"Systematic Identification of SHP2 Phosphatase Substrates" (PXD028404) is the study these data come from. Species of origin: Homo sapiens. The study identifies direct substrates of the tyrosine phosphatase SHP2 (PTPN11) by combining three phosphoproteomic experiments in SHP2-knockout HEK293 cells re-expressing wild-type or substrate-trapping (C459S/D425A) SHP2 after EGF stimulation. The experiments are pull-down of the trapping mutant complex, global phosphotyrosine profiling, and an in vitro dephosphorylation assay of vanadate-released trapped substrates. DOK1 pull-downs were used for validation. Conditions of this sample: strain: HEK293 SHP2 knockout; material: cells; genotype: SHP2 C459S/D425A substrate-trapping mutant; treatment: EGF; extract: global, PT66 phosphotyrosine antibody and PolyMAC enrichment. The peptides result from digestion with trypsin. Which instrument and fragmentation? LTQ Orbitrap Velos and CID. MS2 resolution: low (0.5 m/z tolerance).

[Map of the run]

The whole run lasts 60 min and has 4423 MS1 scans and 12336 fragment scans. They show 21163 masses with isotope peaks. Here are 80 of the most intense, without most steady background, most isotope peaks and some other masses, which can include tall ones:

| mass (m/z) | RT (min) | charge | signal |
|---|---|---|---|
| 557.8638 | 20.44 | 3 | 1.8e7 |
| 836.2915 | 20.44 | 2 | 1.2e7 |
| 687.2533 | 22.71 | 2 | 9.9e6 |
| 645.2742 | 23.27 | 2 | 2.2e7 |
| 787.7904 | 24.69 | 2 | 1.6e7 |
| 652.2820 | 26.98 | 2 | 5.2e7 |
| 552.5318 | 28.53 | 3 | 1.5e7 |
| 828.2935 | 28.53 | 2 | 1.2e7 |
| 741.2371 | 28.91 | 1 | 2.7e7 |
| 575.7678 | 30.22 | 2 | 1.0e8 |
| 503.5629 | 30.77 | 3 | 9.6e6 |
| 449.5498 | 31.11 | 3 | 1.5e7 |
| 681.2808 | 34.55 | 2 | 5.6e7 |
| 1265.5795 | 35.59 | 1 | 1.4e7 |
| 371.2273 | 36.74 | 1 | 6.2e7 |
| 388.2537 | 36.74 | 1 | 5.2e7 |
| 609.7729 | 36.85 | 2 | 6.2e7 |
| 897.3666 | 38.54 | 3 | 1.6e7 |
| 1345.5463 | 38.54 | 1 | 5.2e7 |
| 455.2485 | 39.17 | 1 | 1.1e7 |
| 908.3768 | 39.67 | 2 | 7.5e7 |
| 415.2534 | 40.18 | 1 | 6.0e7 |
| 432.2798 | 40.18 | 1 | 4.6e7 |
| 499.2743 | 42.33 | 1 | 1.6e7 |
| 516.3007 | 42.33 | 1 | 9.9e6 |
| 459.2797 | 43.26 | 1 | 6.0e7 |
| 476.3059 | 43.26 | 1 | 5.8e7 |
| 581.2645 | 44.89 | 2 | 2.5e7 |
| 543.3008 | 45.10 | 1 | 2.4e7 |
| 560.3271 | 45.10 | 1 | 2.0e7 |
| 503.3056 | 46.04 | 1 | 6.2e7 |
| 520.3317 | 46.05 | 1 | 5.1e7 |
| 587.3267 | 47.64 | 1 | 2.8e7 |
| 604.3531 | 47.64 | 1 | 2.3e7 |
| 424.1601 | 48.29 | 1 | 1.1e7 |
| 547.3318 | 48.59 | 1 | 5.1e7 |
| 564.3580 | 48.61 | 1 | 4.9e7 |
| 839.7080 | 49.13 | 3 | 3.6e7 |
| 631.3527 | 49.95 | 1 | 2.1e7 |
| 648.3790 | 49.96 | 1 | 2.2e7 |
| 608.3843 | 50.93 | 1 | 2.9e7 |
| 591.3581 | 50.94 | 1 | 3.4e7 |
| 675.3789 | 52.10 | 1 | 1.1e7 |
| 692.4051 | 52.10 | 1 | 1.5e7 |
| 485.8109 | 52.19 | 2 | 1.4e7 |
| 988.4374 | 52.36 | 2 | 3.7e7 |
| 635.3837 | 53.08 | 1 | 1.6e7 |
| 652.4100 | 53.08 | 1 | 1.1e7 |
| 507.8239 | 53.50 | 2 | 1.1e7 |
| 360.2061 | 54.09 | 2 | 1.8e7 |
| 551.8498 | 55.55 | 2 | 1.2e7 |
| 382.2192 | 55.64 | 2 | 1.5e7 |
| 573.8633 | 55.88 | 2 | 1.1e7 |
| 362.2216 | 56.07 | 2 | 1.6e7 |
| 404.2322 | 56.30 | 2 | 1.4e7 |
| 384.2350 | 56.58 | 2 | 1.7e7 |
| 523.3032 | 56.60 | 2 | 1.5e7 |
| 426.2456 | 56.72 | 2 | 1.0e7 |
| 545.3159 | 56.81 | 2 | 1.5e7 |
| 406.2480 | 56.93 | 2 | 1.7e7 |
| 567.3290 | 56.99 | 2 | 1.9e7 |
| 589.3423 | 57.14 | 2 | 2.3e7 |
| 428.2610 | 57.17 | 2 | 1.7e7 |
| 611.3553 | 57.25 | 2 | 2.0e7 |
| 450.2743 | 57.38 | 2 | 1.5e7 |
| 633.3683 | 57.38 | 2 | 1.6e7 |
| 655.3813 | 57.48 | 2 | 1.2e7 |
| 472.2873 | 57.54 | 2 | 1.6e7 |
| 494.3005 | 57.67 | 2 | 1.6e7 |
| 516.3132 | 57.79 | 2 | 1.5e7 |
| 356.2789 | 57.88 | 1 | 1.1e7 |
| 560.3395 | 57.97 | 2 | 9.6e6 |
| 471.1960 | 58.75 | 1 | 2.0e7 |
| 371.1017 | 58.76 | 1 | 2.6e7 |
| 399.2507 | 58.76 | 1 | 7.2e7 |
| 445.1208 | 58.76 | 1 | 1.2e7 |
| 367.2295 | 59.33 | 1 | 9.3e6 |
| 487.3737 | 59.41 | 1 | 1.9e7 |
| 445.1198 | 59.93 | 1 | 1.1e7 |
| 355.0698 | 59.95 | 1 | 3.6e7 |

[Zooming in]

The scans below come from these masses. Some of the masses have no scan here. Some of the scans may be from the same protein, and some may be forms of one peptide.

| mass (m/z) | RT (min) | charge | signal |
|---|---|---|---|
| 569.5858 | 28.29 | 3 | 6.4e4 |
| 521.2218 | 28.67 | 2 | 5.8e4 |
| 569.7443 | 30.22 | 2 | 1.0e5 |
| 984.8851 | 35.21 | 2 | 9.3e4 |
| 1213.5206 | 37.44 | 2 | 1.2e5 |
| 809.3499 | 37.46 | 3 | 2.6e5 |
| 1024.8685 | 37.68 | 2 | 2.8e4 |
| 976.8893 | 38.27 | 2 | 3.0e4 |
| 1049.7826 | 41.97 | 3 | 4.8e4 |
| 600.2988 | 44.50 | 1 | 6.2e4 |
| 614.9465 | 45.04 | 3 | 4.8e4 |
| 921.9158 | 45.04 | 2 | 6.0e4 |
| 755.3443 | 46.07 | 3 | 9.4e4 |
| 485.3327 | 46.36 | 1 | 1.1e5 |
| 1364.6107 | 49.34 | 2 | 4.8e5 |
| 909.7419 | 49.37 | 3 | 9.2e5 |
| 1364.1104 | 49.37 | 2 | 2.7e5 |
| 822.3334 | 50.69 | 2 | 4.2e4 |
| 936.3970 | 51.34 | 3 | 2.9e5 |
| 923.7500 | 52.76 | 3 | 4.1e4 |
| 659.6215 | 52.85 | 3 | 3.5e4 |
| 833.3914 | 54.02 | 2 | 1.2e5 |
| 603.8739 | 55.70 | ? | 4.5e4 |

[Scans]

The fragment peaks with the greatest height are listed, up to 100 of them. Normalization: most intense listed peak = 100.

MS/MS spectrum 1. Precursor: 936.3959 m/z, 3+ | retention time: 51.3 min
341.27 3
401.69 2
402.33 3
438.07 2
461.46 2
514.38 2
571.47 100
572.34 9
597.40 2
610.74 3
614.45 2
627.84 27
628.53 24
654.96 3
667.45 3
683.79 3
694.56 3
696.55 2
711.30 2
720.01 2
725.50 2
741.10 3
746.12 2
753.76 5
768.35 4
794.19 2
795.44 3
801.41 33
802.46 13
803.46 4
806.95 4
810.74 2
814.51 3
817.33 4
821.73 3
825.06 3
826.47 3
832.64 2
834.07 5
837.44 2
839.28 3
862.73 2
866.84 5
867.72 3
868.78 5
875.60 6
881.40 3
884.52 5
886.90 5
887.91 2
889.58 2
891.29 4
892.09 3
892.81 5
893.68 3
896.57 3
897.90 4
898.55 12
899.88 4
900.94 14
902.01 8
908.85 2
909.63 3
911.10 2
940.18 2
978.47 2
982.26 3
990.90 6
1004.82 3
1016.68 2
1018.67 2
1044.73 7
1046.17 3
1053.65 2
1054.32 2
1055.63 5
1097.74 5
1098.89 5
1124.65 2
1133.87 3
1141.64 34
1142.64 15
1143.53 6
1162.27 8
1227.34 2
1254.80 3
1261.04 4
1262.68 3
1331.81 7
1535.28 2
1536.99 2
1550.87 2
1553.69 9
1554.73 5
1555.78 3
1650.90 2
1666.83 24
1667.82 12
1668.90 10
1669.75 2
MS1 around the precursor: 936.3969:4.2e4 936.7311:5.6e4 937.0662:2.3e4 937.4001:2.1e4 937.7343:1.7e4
Fragment assignments: 571.47 is y9²⁺ | 1141.64 is y9 | 801.41 is y6 | 627.84 is y10²⁺ | 1666.83 is b17 | 1142.64 is y9 M+1 | 900.94 is y16-H3PO4²⁺ | 802.46 is y6 M+1 | 1667.82 is b17 M+1 | 1553.69 is b16 | 1554.73 is b16 M+1 | 1097.74 is y19²⁺ | 1254.80 is y10 | 614.45 is b7
Peptide: GANDQGAS(ph)GALSSDLELPENPYS(ph)QVK
Reliability: 20%
Other candidates: GANDQGASGALSS(ph)DLELPENPY(ph)SQVK 20%; GANDQGAS(ph)GALSSDLELPENPY(ph)SQVK 20%; GANDQGASGALS(ph)SDLELPENPY(ph)SQVK 15%
Source protein: Cingulin (CGN, Q9P2M7), if the peptide is right

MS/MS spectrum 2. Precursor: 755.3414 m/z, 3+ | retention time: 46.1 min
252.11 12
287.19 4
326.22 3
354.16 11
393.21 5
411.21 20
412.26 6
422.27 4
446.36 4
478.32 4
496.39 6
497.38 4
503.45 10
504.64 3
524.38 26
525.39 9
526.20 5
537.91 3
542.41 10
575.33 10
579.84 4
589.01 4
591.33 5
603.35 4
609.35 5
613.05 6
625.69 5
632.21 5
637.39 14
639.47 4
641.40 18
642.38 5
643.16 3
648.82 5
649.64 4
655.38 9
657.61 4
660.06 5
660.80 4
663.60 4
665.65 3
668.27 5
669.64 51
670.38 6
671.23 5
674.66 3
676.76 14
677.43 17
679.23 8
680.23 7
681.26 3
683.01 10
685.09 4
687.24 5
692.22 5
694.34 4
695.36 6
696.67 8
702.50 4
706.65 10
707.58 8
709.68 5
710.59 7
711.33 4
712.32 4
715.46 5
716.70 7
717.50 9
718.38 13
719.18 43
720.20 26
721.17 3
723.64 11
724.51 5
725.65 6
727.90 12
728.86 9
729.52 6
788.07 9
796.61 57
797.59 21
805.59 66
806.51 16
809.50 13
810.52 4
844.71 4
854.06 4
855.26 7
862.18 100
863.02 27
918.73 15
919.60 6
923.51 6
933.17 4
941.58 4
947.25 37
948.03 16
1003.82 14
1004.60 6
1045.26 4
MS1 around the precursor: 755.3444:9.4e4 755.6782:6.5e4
Fragment assignments: 862.18 is y14²⁺ | 805.59 is y13²⁺ | 796.61 is y13-H2O²⁺ | 669.64 is y17³⁺ | 719.18 is b12-H2O²⁺ | 947.25 is y16²⁺ | 524.38 is b5-H2O | 411.21 is b4-H2O | 641.40 is y10²⁺ | 918.73 is y15²⁺ | 1003.82 is y17²⁺ | 676.76 is y11²⁺ | 637.39 is b6-H2O | 809.50 is y7 | 354.16 is b3-H2O | 542.41 is b5 | 575.33 is y5 | 655.38 is b6 | 525.39 is b5-H2O M+1 | 923.51 is y8 | 412.26 is b4-H2O M+1 | 810.52 is y7 M+1 | 446.36 is y4
Peptide: EELGLIEQAY(ph)DNPHEALSR
Reliability: 99%
Source protein: Pre-mRNA-processing-splicing factor 8 (PRPF8, Q6P2Q9)

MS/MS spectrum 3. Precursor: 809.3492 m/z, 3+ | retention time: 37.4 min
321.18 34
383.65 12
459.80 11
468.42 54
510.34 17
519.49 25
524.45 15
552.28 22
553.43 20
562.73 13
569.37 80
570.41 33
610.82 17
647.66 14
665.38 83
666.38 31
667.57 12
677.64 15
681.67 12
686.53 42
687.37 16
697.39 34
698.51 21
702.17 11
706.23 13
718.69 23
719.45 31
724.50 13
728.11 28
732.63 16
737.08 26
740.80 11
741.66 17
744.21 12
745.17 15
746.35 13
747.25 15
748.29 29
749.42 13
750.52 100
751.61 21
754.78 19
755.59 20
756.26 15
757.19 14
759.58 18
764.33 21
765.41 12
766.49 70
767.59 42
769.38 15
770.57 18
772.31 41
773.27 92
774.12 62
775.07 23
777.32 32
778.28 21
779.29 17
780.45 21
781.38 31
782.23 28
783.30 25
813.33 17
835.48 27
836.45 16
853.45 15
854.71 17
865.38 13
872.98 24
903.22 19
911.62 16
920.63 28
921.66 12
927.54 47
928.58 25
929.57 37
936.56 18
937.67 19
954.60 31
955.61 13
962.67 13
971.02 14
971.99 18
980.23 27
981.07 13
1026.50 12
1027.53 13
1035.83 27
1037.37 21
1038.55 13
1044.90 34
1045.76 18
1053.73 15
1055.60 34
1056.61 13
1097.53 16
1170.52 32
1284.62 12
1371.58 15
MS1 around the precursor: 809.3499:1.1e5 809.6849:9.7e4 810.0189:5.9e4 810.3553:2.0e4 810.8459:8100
Fragment assignments: 750.52 is b13²⁺ | 665.38 is b6 | 569.37 is y5 | 766.49 is b7 | 468.42 is y4 | 927.54 is y8 | 686.53 is y11²⁺ | 767.59 is b7 M+1 | 929.57 is b16²⁺ | 697.39 is y6 | 1055.60 is b10 | 321.18 is y3 | 570.41 is y5 M+1 | 1170.52 is y9 | 954.60 is b9 | 666.38 is b6 M+1 | 920.63 is b16-H2O²⁺ | 835.48 is b8-H2O | 980.23 is b17²⁺ | 737.08 is y12²⁺ | 519.49 is b10-H2O²⁺ | 928.58 is y8 M+1 | 552.28 is b5 | 780.45 is y7-H2O | 936.56 is b9-H2O | 836.45 is b8-H2O M+1 | 1053.73 is b18²⁺ | 853.45 is b8 | 1371.58 is y11 | 955.61 is b9 M+1 | 1056.61 is b10 M+1 | 865.38 is b15²⁺ | 1284.62 is y10
Peptide: HGDEIITSTTSNY(ph)ETQTFSSK
Reliability: 90%
Other candidates: HGDEIITSTTS(ph)NYETQTFSSK 5%
Source protein: Pre-mRNA-processing-splicing factor 8 (PRPF8, Q6P2Q9)

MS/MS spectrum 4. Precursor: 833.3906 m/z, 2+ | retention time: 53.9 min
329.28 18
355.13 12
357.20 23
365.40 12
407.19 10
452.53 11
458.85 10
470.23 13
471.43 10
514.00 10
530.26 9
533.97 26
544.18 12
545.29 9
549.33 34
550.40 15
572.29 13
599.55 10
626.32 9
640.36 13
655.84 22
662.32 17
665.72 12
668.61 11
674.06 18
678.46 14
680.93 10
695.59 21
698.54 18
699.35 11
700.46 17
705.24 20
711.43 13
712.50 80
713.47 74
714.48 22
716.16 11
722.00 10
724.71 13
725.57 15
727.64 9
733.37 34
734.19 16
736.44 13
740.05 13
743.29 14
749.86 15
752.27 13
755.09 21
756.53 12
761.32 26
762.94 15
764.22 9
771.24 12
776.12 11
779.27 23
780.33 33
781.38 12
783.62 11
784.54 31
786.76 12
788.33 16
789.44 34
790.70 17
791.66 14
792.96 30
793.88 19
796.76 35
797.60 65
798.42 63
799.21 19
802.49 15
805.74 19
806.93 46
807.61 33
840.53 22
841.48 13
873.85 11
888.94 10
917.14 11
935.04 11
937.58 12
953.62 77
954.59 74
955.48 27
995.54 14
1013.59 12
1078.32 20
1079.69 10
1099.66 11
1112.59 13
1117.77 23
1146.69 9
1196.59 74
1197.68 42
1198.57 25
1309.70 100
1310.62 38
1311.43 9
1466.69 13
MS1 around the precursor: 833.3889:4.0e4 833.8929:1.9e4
Fragment assignments: 1309.70 is y10 | 712.50 is y6 | 953.62 is y8 | 1196.59 is y9 | 1197.68 is y9 M+1 | 1310.62 is y10 M+1 | 733.37 is y12²⁺ | 549.33 is y5 | 357.20 is b4 | 840.53 is y7 | 329.28 is a4 | 550.40 is y5 M+1 | 841.48 is y7 M+1 | 937.58 is b8-NH3 | 1099.66 is b9-H2O
Peptide: SLGVLY(ph)LQYGDETK
Reliability: 99%
Source protein: Sickle tail protein homolog (KIAA1217, Q5T5P2)

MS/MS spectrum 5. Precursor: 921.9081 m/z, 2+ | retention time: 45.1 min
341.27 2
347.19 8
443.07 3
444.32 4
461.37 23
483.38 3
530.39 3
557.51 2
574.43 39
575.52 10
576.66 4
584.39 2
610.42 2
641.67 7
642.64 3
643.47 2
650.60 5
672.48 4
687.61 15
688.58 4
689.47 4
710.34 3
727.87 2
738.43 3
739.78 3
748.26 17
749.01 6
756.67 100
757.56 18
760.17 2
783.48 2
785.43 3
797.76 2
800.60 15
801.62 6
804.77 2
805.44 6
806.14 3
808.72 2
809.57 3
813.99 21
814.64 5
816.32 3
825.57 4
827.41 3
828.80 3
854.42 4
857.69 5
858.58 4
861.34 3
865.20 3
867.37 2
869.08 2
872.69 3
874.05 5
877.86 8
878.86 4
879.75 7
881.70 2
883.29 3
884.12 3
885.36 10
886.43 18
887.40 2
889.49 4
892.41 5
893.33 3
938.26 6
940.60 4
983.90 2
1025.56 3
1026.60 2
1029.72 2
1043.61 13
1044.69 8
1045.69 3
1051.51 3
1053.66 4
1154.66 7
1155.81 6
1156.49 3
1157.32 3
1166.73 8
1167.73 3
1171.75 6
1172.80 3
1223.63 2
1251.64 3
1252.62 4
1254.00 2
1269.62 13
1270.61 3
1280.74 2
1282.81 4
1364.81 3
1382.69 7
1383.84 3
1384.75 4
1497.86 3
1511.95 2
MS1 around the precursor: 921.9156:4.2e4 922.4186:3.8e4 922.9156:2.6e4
Fragment assignments: 756.67 is y12²⁺ | 574.43 is y5 | 461.37 is y4 | 813.99 is y13²⁺ | 800.60 is y7 | 687.61 is y6 | 1043.61 is y8 | 1269.62 is b10 | 575.52 is y5 M+1 | 347.19 is y3 | 1044.69 is y8 M+1 | 1382.69 is b11 | 1154.66 is y9-NH3 | 801.62 is y7 M+1 | 1171.75 is y9 | 1252.62 is b10-NH3 | 672.48 is b6 | 444.32 is y4-NH3 | 688.58 is y6 M+1 | 1383.84 is b11 M+1 | 1251.64 is b10-H2O | 1270.61 is b10 M+1 | 1172.80 is y9 M+1 | 1156.49 is b9
Peptide: SEDPDQQY(ph)LILNTAR
Reliability: 90%
Source protein: Vacuolar protein sorting-associated protein 35 (VPS35, Q96QK1)

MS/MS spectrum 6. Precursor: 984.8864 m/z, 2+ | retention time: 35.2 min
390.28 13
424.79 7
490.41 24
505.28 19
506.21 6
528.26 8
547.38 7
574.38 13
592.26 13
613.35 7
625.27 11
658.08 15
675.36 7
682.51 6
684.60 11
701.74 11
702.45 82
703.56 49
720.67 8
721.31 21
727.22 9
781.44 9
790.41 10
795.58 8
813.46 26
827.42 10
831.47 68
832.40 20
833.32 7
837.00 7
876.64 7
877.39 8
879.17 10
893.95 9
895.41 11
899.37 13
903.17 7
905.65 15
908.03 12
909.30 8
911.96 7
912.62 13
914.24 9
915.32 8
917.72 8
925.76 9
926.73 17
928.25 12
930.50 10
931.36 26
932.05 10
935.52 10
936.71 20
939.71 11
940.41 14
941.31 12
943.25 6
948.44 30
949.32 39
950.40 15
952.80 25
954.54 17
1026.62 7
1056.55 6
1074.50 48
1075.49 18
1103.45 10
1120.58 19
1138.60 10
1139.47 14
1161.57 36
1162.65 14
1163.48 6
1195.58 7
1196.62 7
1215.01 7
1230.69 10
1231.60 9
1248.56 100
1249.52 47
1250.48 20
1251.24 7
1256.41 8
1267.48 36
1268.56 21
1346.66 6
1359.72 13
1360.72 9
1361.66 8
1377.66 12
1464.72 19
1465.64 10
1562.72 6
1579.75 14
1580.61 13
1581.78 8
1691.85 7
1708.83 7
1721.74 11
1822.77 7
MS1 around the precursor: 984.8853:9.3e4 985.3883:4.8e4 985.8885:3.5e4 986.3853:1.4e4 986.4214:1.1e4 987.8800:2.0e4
Fragment assignments: 1248.56 is y10 | 702.45 is y6 | 831.47 is y7 | 703.56 is y6 M+1 | 1074.50 is y8 | 1249.52 is y10 M+1 | 1161.57 is y9 | 1267.48 is b10 | 813.46 is y7-H2O | 490.41 is y4 | 721.31 is b6 | 1268.56 is b10 M+1 | 832.40 is y7 M+1 | 505.28 is b4 | 1464.72 is y12 | 1075.49 is y8 M+1 | 1579.75 is y13 | 1162.65 is y9 M+1 | 390.28 is b3 | 1580.61 is y13 M+1 | 592.26 is b5 | 574.38 is b5-H2O | 1377.66 is y11 | 1721.74 is b14 | 895.41 is b8 | 1465.64 is y12 M+1 | 790.41 is b7-H2O | 877.39 is b8-H2O | 1822.77 is b15 | 1708.83 is y14 | 1056.55 is y8-H2O | 1346.66 is b11-H2O | 1562.72 is y13-NH3 | 506.21 is b4 M+1
Peptide: M(ox)LEDSESSY(ph)EPDELTK
Reliability: 99%
Source protein: Neogenin (NEO1, Q92859)

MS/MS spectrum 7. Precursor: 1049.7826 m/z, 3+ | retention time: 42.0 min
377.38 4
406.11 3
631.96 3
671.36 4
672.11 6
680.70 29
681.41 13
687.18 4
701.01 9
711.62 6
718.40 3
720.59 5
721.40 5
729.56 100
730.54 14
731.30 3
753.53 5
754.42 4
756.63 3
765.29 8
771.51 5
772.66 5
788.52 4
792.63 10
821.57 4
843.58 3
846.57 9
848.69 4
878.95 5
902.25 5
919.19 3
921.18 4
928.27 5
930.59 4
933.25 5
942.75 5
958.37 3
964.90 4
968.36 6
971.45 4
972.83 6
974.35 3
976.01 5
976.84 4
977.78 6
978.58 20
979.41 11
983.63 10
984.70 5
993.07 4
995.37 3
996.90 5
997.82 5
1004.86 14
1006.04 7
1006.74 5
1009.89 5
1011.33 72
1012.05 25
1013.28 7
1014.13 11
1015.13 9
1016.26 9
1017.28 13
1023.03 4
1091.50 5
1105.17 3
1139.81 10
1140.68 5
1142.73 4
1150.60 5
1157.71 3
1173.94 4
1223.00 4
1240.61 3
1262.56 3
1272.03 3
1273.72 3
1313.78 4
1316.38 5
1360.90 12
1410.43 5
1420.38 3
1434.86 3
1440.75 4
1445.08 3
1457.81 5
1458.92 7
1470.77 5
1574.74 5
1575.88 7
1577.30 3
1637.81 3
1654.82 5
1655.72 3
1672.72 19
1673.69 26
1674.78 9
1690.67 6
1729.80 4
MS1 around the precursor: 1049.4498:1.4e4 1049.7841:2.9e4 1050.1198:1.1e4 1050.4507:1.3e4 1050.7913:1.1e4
Fragment assignments: 729.56 is y13²⁺ | 680.70 is y12²⁺ or y13-H3PO4²⁺ | 1672.72 is b16-NH3 | 1360.90 is y26-H3PO4²⁺ or y12 | 1139.81 is y21²⁺ or b22-H3PO4²⁺ | 983.63 is y9 | 765.29 is y14²⁺ | 984.70 is y9 M+1 | 1457.81 is y13 | 1150.60 is y10 | 821.57 is y15²⁺ | 1223.00 is y22²⁺ | 1445.08 is y27²⁺ | 1262.56 is y12-H3PO4
Peptide: QEASTGQS(ph)PEDHASLAPPLS(ph)PDHSSLEAK as its M+1 isotope
Reliability: 35%
Other candidates: Q(deam)EASTGQS(ph)PEDHASLAPPLS(ph)PDHSSLEAK 20%; QEASTGQ(deam)S(ph)PEDHASLAPPLS(ph)PDHSSLEAK 20%
Source protein: Nestin (NES, P48681), if the peptide is right

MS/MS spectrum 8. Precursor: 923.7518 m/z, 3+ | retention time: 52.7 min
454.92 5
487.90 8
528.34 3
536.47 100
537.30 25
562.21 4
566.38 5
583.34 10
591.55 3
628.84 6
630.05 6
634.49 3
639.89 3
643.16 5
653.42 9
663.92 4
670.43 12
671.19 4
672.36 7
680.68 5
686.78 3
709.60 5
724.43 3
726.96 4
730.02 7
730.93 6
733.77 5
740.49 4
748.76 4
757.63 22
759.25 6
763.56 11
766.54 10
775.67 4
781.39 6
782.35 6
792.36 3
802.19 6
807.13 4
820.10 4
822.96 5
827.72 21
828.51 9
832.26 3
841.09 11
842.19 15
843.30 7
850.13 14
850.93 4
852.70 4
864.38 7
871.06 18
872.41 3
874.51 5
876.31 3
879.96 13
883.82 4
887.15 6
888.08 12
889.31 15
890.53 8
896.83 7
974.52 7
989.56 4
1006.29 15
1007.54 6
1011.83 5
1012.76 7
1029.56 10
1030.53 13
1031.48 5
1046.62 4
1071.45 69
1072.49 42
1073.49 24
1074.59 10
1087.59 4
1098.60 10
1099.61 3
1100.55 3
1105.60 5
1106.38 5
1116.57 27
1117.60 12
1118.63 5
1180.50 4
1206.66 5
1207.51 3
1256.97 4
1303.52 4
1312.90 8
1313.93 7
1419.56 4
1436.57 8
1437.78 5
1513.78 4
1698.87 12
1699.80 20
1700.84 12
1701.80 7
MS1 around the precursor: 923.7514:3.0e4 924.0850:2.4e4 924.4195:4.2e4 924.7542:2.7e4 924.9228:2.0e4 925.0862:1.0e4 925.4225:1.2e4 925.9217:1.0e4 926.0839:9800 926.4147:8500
Fragment assignments: 536.47 is y8²⁺ | 1071.45 is y8 | 1072.49 is y8 M+1 | 1116.57 is b9 | 757.63 is b13²⁺ | 827.72 is y14²⁺ | 871.06 is y15²⁺ | 850.13 is b15²⁺ | 1117.60 is b9 M+1 | 1698.87 is b15 | 763.56 is y5 | 841.09 is b15-H2O²⁺ | 1098.60 is b9-H2O | 1029.56 is b8 | 653.42 is b5 | 672.36 is y11²⁺ | 974.52 is y7 | 781.39 is b6 | 1513.78 is b13 | 1099.61 is b9-H2O M+1
Peptide: (ac)-M(ox)NHIVQTFSPVNSGQPPNY(ph)EMLK
Reliability: 90%
Source protein: Interferon-induced transmembrane protein 2 (IFITM2, Q01629)

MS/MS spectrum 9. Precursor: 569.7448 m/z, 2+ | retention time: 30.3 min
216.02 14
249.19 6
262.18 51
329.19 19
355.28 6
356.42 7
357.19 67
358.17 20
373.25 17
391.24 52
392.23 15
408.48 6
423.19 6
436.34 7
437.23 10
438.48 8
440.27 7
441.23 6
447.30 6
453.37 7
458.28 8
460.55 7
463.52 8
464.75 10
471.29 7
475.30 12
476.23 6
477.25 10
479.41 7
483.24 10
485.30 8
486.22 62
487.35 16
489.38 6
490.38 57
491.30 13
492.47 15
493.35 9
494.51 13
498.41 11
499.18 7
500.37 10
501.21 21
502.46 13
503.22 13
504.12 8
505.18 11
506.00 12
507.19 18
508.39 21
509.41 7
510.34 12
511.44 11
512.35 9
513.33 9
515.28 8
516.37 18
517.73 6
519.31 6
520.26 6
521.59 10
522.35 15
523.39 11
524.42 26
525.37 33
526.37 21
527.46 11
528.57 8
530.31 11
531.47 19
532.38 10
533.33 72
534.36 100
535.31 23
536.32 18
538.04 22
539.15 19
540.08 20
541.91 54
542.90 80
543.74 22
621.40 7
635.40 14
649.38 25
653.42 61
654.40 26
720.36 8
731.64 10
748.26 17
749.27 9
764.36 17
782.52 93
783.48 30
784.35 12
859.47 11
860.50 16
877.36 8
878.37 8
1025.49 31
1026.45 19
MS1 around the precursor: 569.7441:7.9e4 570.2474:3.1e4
Fragment assignments: 782.52 is y6 | 357.19 is b2 | 486.22 is b3 | 653.42 is y5 | 490.38 is y4 | 391.24 is y3 | 262.18 is y2 | 1025.49 is y7 | 783.48 is y6 M+1 | 654.40 is y5 M+1 | 649.38 is b4 | 358.17 is b2 M+1 | 329.19 is a2 | 1026.45 is y7 M+1 | 373.25 is y3-H2O | 487.35 is b3 M+1 | 392.23 is y3 M+1 | 635.40 is y5-H2O | 491.30 is y4 M+1 | 859.47 is b6-H2O | 877.36 is b6 | 458.28 is a3 | 720.36 is a5 | 621.40 is a4
Peptide: IY(ph)EYVESR
Reliability: 99%
Source protein: U4/U6 small nuclear ribonucleoprotein Prp31 (PRPF31, Q8WWY3)

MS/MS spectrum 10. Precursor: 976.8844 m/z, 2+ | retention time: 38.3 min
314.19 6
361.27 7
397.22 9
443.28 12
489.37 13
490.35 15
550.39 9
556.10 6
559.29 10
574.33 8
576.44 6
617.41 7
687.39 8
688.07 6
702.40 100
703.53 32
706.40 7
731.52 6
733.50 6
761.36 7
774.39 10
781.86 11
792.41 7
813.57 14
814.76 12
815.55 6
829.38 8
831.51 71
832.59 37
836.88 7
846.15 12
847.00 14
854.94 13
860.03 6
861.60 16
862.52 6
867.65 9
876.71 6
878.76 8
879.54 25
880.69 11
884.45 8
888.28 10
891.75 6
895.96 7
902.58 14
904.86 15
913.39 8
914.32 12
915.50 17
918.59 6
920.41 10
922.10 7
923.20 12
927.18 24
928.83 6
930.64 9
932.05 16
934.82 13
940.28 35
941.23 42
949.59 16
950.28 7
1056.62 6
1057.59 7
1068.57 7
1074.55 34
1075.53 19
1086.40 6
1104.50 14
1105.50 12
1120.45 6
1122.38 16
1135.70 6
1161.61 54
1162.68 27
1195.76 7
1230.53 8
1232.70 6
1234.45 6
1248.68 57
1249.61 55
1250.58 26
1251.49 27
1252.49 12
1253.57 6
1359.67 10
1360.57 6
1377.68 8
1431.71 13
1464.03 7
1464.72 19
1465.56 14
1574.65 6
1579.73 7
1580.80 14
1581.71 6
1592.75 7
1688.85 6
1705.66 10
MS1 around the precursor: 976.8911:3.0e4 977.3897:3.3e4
Against scan 6, this peptide measures about 16.00 Da lighter. Shared peaks include scan 6's y6, y7, y8, y9, y10, y11, y12 and y13. Moved by the same mass: scan 6's b4 to 489.37, b5 to 576.44, b8 to 879.54, b10 to 1251.49, b14 to 1705.66.
Fragment assignments: 702.40 is y6 | 831.51 is y7 | 1248.68 is y10 | 1249.61 is y10 M+1 | 1161.61 is y9 | 832.59 is y7 M+1 | 1074.55 is y8 | 703.53 is y6 M+1 | 1162.68 is y9 M+1 | 1251.49 is b10 | 879.54 is b8 | 1075.53 is y8 M+1 | 1464.72 is y12 | 1122.38 is b9 | 490.35 is y4 | 1104.50 is b9-H2O | 902.58 is y15-H2O²⁺ | 1465.56 is y12 M+1 | 813.57 is y7-H2O | 854.94 is y14²⁺ | 489.37 is b4 | 1252.49 is b10 M+1 | 1105.50 is b9-H2O M+1 | 880.69 is b8 M+1 | 774.39 is b7-H2O | 559.29 is b5-NH3 | 1359.67 is y11-H2O | 1705.66 is b14 | 687.39 is b6-H2O | 1377.68 is y11 | 792.41 is b7 | 1057.59 is y8-NH3 | 361.27 is y3 | 1592.75 is b13 | 1579.73 is y13 | 576.44 is b5 | 1234.45 is b10-NH3 | 1056.62 is y8-H2O | 1574.65 is b13-H2O
Peptide: MLEDSESSY(ph)EPDELTK
Reliability: 99%
Source protein: Neogenin (NEO1, Q92859)

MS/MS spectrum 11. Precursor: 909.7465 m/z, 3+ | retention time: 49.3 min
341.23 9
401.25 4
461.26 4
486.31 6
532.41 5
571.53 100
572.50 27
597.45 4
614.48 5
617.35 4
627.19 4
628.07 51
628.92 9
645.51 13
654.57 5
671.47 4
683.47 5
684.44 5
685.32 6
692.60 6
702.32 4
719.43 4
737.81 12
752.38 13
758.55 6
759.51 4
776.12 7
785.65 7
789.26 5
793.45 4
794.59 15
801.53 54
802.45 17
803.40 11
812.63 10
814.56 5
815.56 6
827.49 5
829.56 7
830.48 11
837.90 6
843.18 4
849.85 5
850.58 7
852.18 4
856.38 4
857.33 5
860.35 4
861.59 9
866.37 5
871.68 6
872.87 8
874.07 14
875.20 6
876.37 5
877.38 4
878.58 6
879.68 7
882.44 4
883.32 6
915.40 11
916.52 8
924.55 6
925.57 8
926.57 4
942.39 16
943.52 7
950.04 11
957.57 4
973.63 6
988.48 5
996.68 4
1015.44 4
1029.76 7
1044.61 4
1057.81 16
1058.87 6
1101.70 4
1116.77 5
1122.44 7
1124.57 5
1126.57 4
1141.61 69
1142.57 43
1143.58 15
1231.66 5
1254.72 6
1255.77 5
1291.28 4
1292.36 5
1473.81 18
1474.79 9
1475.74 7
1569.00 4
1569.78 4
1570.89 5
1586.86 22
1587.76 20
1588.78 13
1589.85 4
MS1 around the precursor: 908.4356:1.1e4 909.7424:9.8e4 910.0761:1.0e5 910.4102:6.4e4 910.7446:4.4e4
Fragment assignments: 571.53 is y9²⁺ | 1141.61 is y9 | 801.53 is y6 | 628.07 is y10²⁺ | 1142.57 is y9 M+1 | 1586.86 is b17 | 1587.76 is b17 M+1 | 1473.81 is b16 | 802.45 is y6 M+1 | 1057.81 is y19²⁺ | 942.39 is b11 | 737.81 is b16²⁺ | 915.40 is y7 | 950.04 is y16²⁺ | 1474.79 is b16 M+1 | 341.23 is b4-NH3 | 925.57 is b11-NH3 | 916.52 is y7 M+1 | 943.52 is b11 M+1 | 829.56 is b10 | 758.55 is b9 | 924.55 is b11-H2O | 1254.72 is y10 | 486.31 is b5 | 614.48 is b7 | 1255.77 is y10 M+1 | 1231.66 is b14 | 1044.61 is y8 | 461.26 is y4 | 926.57 is b11-NH3 M+1 | 759.51 is b9 M+1
Peptide: GANDQGASGALSSDLELPENPY(ph)SQVK
Reliability: 99%
Source protein: Cingulin (CGN, Q9P2M7)

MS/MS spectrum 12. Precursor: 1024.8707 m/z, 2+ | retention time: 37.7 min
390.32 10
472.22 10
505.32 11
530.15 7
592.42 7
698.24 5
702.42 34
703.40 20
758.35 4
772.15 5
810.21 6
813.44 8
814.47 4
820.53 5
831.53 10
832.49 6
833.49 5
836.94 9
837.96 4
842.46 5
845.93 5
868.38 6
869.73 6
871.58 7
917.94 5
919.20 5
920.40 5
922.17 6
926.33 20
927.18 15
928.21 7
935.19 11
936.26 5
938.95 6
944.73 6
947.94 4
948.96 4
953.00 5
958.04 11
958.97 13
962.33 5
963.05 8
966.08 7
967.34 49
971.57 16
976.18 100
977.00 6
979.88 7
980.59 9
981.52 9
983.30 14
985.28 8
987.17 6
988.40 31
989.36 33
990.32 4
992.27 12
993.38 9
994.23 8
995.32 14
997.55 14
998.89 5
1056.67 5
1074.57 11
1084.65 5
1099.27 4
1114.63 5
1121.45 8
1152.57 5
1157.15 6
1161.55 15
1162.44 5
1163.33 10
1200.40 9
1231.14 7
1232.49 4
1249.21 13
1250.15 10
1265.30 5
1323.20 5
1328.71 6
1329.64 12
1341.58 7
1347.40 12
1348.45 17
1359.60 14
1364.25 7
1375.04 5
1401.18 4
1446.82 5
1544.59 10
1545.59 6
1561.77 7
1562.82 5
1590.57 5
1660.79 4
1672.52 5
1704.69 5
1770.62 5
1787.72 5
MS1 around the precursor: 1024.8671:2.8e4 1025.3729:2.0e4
Compared with scan 6, the neutral mass is about 79.97 Da heavier. The peaks in common include scan 6's b3, b4, b5, y6, y7, y8 and y9. Shifted by that mass: scan 6's b10 to 1347.40, y12 to 1544.59.
Fragment assignments: 976.18 is p-H3PO4²⁺ | 702.42 is y6 | 1161.55 is y9 | 1359.60 is y11-H3PO4 | 1347.40 is b10 | 505.32 is b4 | 1074.57 is y8 | 390.32 is b3 | 831.53 is y7 | 1544.59 is y12 | 1200.40 is b9-H2O | 813.44 is y7-H2O | 592.42 is b5 | 1561.77 is y13-H3PO4 | 832.49 is y7 M+1 | 1545.59 is y12 M+1 | 845.93 is y14-H3PO4²⁺ | 1770.62 is y14-H2O | 1162.44 is y9 M+1 | 1562.82 is y13-H3PO4 M+1 | 1590.57 is b13-H3PO4
Peptide: M(ox)LEDSES(ph)SY(ph)EPDELTK
Reliability: 80%
Other candidates: M(ox)LEDSES(ph)S(ph)YEPDELTK 10%; M(ox)LEDS(ph)ESSY(ph)EPDELTK 5%
Source protein: Neogenin (NEO1, Q92859)

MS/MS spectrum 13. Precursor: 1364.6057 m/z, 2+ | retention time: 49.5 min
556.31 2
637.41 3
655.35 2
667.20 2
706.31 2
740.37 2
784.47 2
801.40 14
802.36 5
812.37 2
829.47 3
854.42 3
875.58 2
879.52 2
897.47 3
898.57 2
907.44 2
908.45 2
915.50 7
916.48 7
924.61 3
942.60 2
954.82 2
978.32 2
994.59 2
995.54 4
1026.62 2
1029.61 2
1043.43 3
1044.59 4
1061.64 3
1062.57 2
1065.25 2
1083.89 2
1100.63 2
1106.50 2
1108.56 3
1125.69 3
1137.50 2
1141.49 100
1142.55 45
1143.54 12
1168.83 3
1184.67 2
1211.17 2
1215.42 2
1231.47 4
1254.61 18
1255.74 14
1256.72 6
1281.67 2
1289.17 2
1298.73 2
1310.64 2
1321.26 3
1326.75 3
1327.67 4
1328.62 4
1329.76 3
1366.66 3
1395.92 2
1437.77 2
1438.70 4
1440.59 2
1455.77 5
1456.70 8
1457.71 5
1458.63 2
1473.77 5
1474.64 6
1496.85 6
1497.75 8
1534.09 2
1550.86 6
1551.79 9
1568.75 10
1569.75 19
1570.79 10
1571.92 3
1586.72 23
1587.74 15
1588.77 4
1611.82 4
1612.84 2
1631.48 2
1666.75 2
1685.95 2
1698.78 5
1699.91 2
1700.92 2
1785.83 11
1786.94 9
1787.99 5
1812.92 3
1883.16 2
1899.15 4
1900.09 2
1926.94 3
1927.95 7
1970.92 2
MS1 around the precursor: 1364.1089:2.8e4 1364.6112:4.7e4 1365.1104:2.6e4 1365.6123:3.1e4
Fragment assignments: 1141.49 is y9 | 1142.55 is y9 M+1 | 1586.72 is b17 | 1569.75 is b17-NH3 | 1254.61 is y10 | 1587.74 is b17 M+1 | 1255.74 is y10 M+1 | 801.40 is y6 | 1785.83 is y15 | 1568.75 is b17-H2O | 1570.79 is b17-NH3 M+1 | 1786.94 is y15 M+1 | 1456.70 is b16-NH3 | 915.50 is y7 | 1496.85 is y12 | 802.36 is y6 M+1 | 1698.78 is y14 | 1473.77 is b16 | 1457.71 is b16-NH3 M+1 | 1455.77 is b16-H2O | 1611.82 is y13 | 1327.67 is b15-NH3 | 1231.47 is b14 | 1044.59 is y8 | 1328.62 is b15-NH3 M+1 | 1812.92 is b19 | 1926.94 is b20 | 897.47 is y7-H2O | 1366.66 is y11-NH3 | 829.47 is b10 | 1699.91 is y14 M+1 | 1029.61 is b12 | 1612.84 is y13 M+1 | 812.37 is b10-NH3 | 898.57 is y7-H2O M+1 | 740.37 is b9-H2O
Peptide: GANDQGASGALSSDLELPENPY(ph)SQVK as its M+1 isotope
Reliability: 80%
Source protein: Cingulin (CGN, Q9P2M7), if the peptide is right

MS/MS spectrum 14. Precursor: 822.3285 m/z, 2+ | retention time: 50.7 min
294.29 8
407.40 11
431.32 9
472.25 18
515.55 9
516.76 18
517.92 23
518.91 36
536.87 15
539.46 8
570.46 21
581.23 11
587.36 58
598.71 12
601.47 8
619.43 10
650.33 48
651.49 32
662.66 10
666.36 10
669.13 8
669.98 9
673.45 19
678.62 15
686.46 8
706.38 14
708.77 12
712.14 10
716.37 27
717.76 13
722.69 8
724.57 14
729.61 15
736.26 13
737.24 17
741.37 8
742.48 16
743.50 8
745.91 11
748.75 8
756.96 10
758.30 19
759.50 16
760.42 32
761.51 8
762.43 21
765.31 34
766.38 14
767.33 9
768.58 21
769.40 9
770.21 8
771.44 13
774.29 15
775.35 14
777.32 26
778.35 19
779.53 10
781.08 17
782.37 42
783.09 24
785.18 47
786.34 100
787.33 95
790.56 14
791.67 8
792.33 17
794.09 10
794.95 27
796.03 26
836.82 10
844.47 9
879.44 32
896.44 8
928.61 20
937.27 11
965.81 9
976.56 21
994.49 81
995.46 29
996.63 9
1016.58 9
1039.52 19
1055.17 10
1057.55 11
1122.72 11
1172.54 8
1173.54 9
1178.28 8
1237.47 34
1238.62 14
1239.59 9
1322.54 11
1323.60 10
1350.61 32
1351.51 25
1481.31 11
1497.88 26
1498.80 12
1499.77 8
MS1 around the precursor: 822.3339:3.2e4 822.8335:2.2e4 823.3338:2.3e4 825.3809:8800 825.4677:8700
Fragment assignments: 994.49 is b8 | 587.36 is b5 | 650.33 is y4 | 765.31 is y5 | 1237.47 is b9 | 879.44 is b7 | 1350.61 is b10 | 995.46 is b8 M+1 | 716.37 is b6 | 1351.51 is b10 M+1 | 928.61 is y6 | 1039.52 is y7-H2O | 472.25 is b4 | 1238.62 is b9 M+1 | 766.38 is y5 M+1 | 1057.55 is y7 | 407.40 is y3 | 294.29 is y2 | 1172.54 is y8 | 722.69 is y10²⁺
Peptide: (ac)-GTRDDEYDY(ph)LFK
Reliability: 90%
Source protein: Ras-related protein Rab-11B (RAB11B, Q15907) (or a close relative)

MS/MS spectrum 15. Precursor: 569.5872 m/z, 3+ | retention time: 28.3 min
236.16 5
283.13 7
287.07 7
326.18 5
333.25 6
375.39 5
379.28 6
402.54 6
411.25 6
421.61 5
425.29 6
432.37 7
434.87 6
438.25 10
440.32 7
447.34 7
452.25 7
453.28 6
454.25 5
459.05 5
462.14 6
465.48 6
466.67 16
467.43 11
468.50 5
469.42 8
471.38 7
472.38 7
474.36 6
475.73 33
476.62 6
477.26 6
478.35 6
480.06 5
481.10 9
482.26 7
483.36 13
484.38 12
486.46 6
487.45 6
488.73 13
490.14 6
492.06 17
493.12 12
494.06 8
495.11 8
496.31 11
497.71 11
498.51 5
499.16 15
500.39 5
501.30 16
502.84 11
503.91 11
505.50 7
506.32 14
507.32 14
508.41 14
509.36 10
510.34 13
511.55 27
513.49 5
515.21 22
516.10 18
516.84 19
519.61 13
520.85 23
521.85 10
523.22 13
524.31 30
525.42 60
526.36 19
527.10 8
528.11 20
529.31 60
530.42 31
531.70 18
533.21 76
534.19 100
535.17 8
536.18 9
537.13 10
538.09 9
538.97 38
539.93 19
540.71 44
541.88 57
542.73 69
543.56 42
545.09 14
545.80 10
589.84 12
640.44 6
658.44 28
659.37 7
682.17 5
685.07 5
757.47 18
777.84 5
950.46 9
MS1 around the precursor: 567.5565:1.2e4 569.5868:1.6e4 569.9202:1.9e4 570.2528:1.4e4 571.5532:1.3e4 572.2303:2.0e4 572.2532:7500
Fragment assignments: 529.31 is y5 | 525.42 is b10²⁺ | 475.73 is b9²⁺ | 658.44 is y6 | 757.47 is y7 | 589.84 is b11²⁺ | 502.84 is y13³⁺ | 950.46 is b9 | 659.37 is y6 M+1 | 432.37 is y4 | 411.25 is b8²⁺ | 333.25 is y3
Peptide: GSGHPAY(ph)AEVEPVGEK
Reliability: 95%
Source protein: Plexin domain-containing protein 2 (PLXDC2, Q6UX71)

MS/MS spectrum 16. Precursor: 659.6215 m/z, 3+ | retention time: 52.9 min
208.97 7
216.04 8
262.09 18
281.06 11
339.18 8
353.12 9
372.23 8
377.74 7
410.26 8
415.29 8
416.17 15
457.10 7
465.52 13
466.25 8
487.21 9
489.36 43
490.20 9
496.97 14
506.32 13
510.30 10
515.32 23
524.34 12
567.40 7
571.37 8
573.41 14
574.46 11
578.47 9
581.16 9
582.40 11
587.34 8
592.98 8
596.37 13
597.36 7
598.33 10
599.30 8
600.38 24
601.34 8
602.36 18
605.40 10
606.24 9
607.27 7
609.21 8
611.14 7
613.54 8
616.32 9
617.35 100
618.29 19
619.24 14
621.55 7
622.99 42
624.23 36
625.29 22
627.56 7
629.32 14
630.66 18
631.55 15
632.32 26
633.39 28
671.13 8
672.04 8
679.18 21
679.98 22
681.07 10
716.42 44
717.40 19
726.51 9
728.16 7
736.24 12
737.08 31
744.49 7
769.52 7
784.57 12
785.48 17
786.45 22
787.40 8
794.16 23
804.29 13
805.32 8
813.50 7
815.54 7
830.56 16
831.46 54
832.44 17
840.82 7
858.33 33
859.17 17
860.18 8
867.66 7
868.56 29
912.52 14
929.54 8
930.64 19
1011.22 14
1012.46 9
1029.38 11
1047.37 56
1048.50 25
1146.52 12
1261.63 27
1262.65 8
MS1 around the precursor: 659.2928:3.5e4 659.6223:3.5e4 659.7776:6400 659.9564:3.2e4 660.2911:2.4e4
Fragment assignments: 617.35 is y5 | 1047.37 is b8 | 831.46 is y7 | 716.42 is y6 | 489.36 is y4 | 858.33 is b14²⁺ | 737.08 is y12²⁺ | 1261.63 is b10 | 1048.50 is b8 M+1 | 600.38 is y5-NH3 | 515.32 is b8-H2O²⁺ | 930.64 is y8 | 618.29 is y5 M+1 | 262.09 is y2 | 832.44 is y7 M+1 | 1146.52 is b9 | 524.34 is b8²⁺ | 1029.38 is b8-H2O | 490.20 is y4 M+1 | 372.23 is b3-H2O | 1262.65 is b10 M+1 | 587.34 is y9²⁺ | 601.34 is y5-NH3 M+1 | 813.50 is y7-H2O
Peptide: ELFDDPSY(ph)VN(deam)VQNLDK
Reliability: 85%
Source protein: SHC-transforming protein 1 (SHC1, P29353)

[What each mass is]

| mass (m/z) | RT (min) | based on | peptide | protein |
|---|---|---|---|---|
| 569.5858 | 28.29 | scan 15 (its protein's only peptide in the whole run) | GSGHPAY(ph)AEVEPVGEK | PLXDC2 (rests on one peptide) |
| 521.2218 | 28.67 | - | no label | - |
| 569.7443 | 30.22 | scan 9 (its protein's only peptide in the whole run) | IY(ph)EYVESR | PRPF31 (rests on one peptide) |
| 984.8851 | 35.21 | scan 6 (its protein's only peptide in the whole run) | M(ox)LEDSESSY(ph)EPDELTK | NEO1 (rests on one peptide) |
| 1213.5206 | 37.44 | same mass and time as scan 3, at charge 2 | HGDEIITSTTSNY(ph)ETQTFSSK (site uncertain) | PRPF8 |
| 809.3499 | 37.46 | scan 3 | HGDEIITSTTSNY(ph)ETQTFSSK (site uncertain) | PRPF8 |
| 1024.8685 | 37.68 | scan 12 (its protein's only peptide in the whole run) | M(ox)LEDSES(ph)SY(ph)EPDELTK (site uncertain) | NEO1 (rests on one peptide) |
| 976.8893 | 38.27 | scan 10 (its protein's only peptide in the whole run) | MLEDSESSY(ph)EPDELTK | NEO1 (rests on one peptide) |
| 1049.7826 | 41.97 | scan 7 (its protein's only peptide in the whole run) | QEASTGQS(ph)PEDHASLAPPLS(ph)PDHSSLEAK as its M+1 isotope (only a guess) | NES, if the peptide is right (rests on one peptide) |
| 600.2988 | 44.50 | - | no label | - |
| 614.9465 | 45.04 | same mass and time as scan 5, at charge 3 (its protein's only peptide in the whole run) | SEDPDQQY(ph)LILNTAR | VPS35 (rests on one peptide) |
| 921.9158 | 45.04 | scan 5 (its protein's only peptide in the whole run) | SEDPDQQY(ph)LILNTAR | VPS35 (rests on one peptide) |
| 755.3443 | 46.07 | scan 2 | EELGLIEQAY(ph)DNPHEALSR | PRPF8 |
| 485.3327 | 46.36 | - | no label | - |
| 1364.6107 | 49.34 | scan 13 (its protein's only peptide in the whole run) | GANDQGASGALSSDLELPENPY(ph)SQVK as its M+1 isotope (uncertain) | CGN, if the peptide is right (rests on one peptide) |
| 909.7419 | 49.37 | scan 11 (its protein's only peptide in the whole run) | GANDQGASGALSSDLELPENPY(ph)SQVK | CGN (rests on one peptide) |
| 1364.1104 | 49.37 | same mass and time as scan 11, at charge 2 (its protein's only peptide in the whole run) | GANDQGASGALSSDLELPENPY(ph)SQVK | CGN (rests on one peptide) |
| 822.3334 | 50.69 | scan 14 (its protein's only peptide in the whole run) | (ac)-GTRDDEYDY(ph)LFK | RAB11B (or a close relative) (rests on one peptide) |
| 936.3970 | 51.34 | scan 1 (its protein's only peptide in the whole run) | GANDQGAS(ph)GALSSDLELPENPYS(ph)QVK (only a guess) | CGN, if the peptide is right (rests on one peptide) |
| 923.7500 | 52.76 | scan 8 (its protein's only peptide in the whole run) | (ac)-M(ox)NHIVQTFSPVNSGQPPNY(ph)EMLK | IFITM2 (rests on one peptide) |
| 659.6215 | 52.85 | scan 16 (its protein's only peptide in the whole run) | ELFDDPSY(ph)VN(deam)VQNLDK | SHC1 (rests on one peptide) |
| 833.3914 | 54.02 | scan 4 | SLGVLY(ph)LQYGDETK | KIAA1217 |
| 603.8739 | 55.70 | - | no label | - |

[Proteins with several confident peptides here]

- Scans 2 and 3: 2 peptides of Pre-mRNA-processing-splicing factor 8 (PRPF8, Q6P2Q9). These scans cover residues 862-880 and 2050-2070 of its 2335 residues.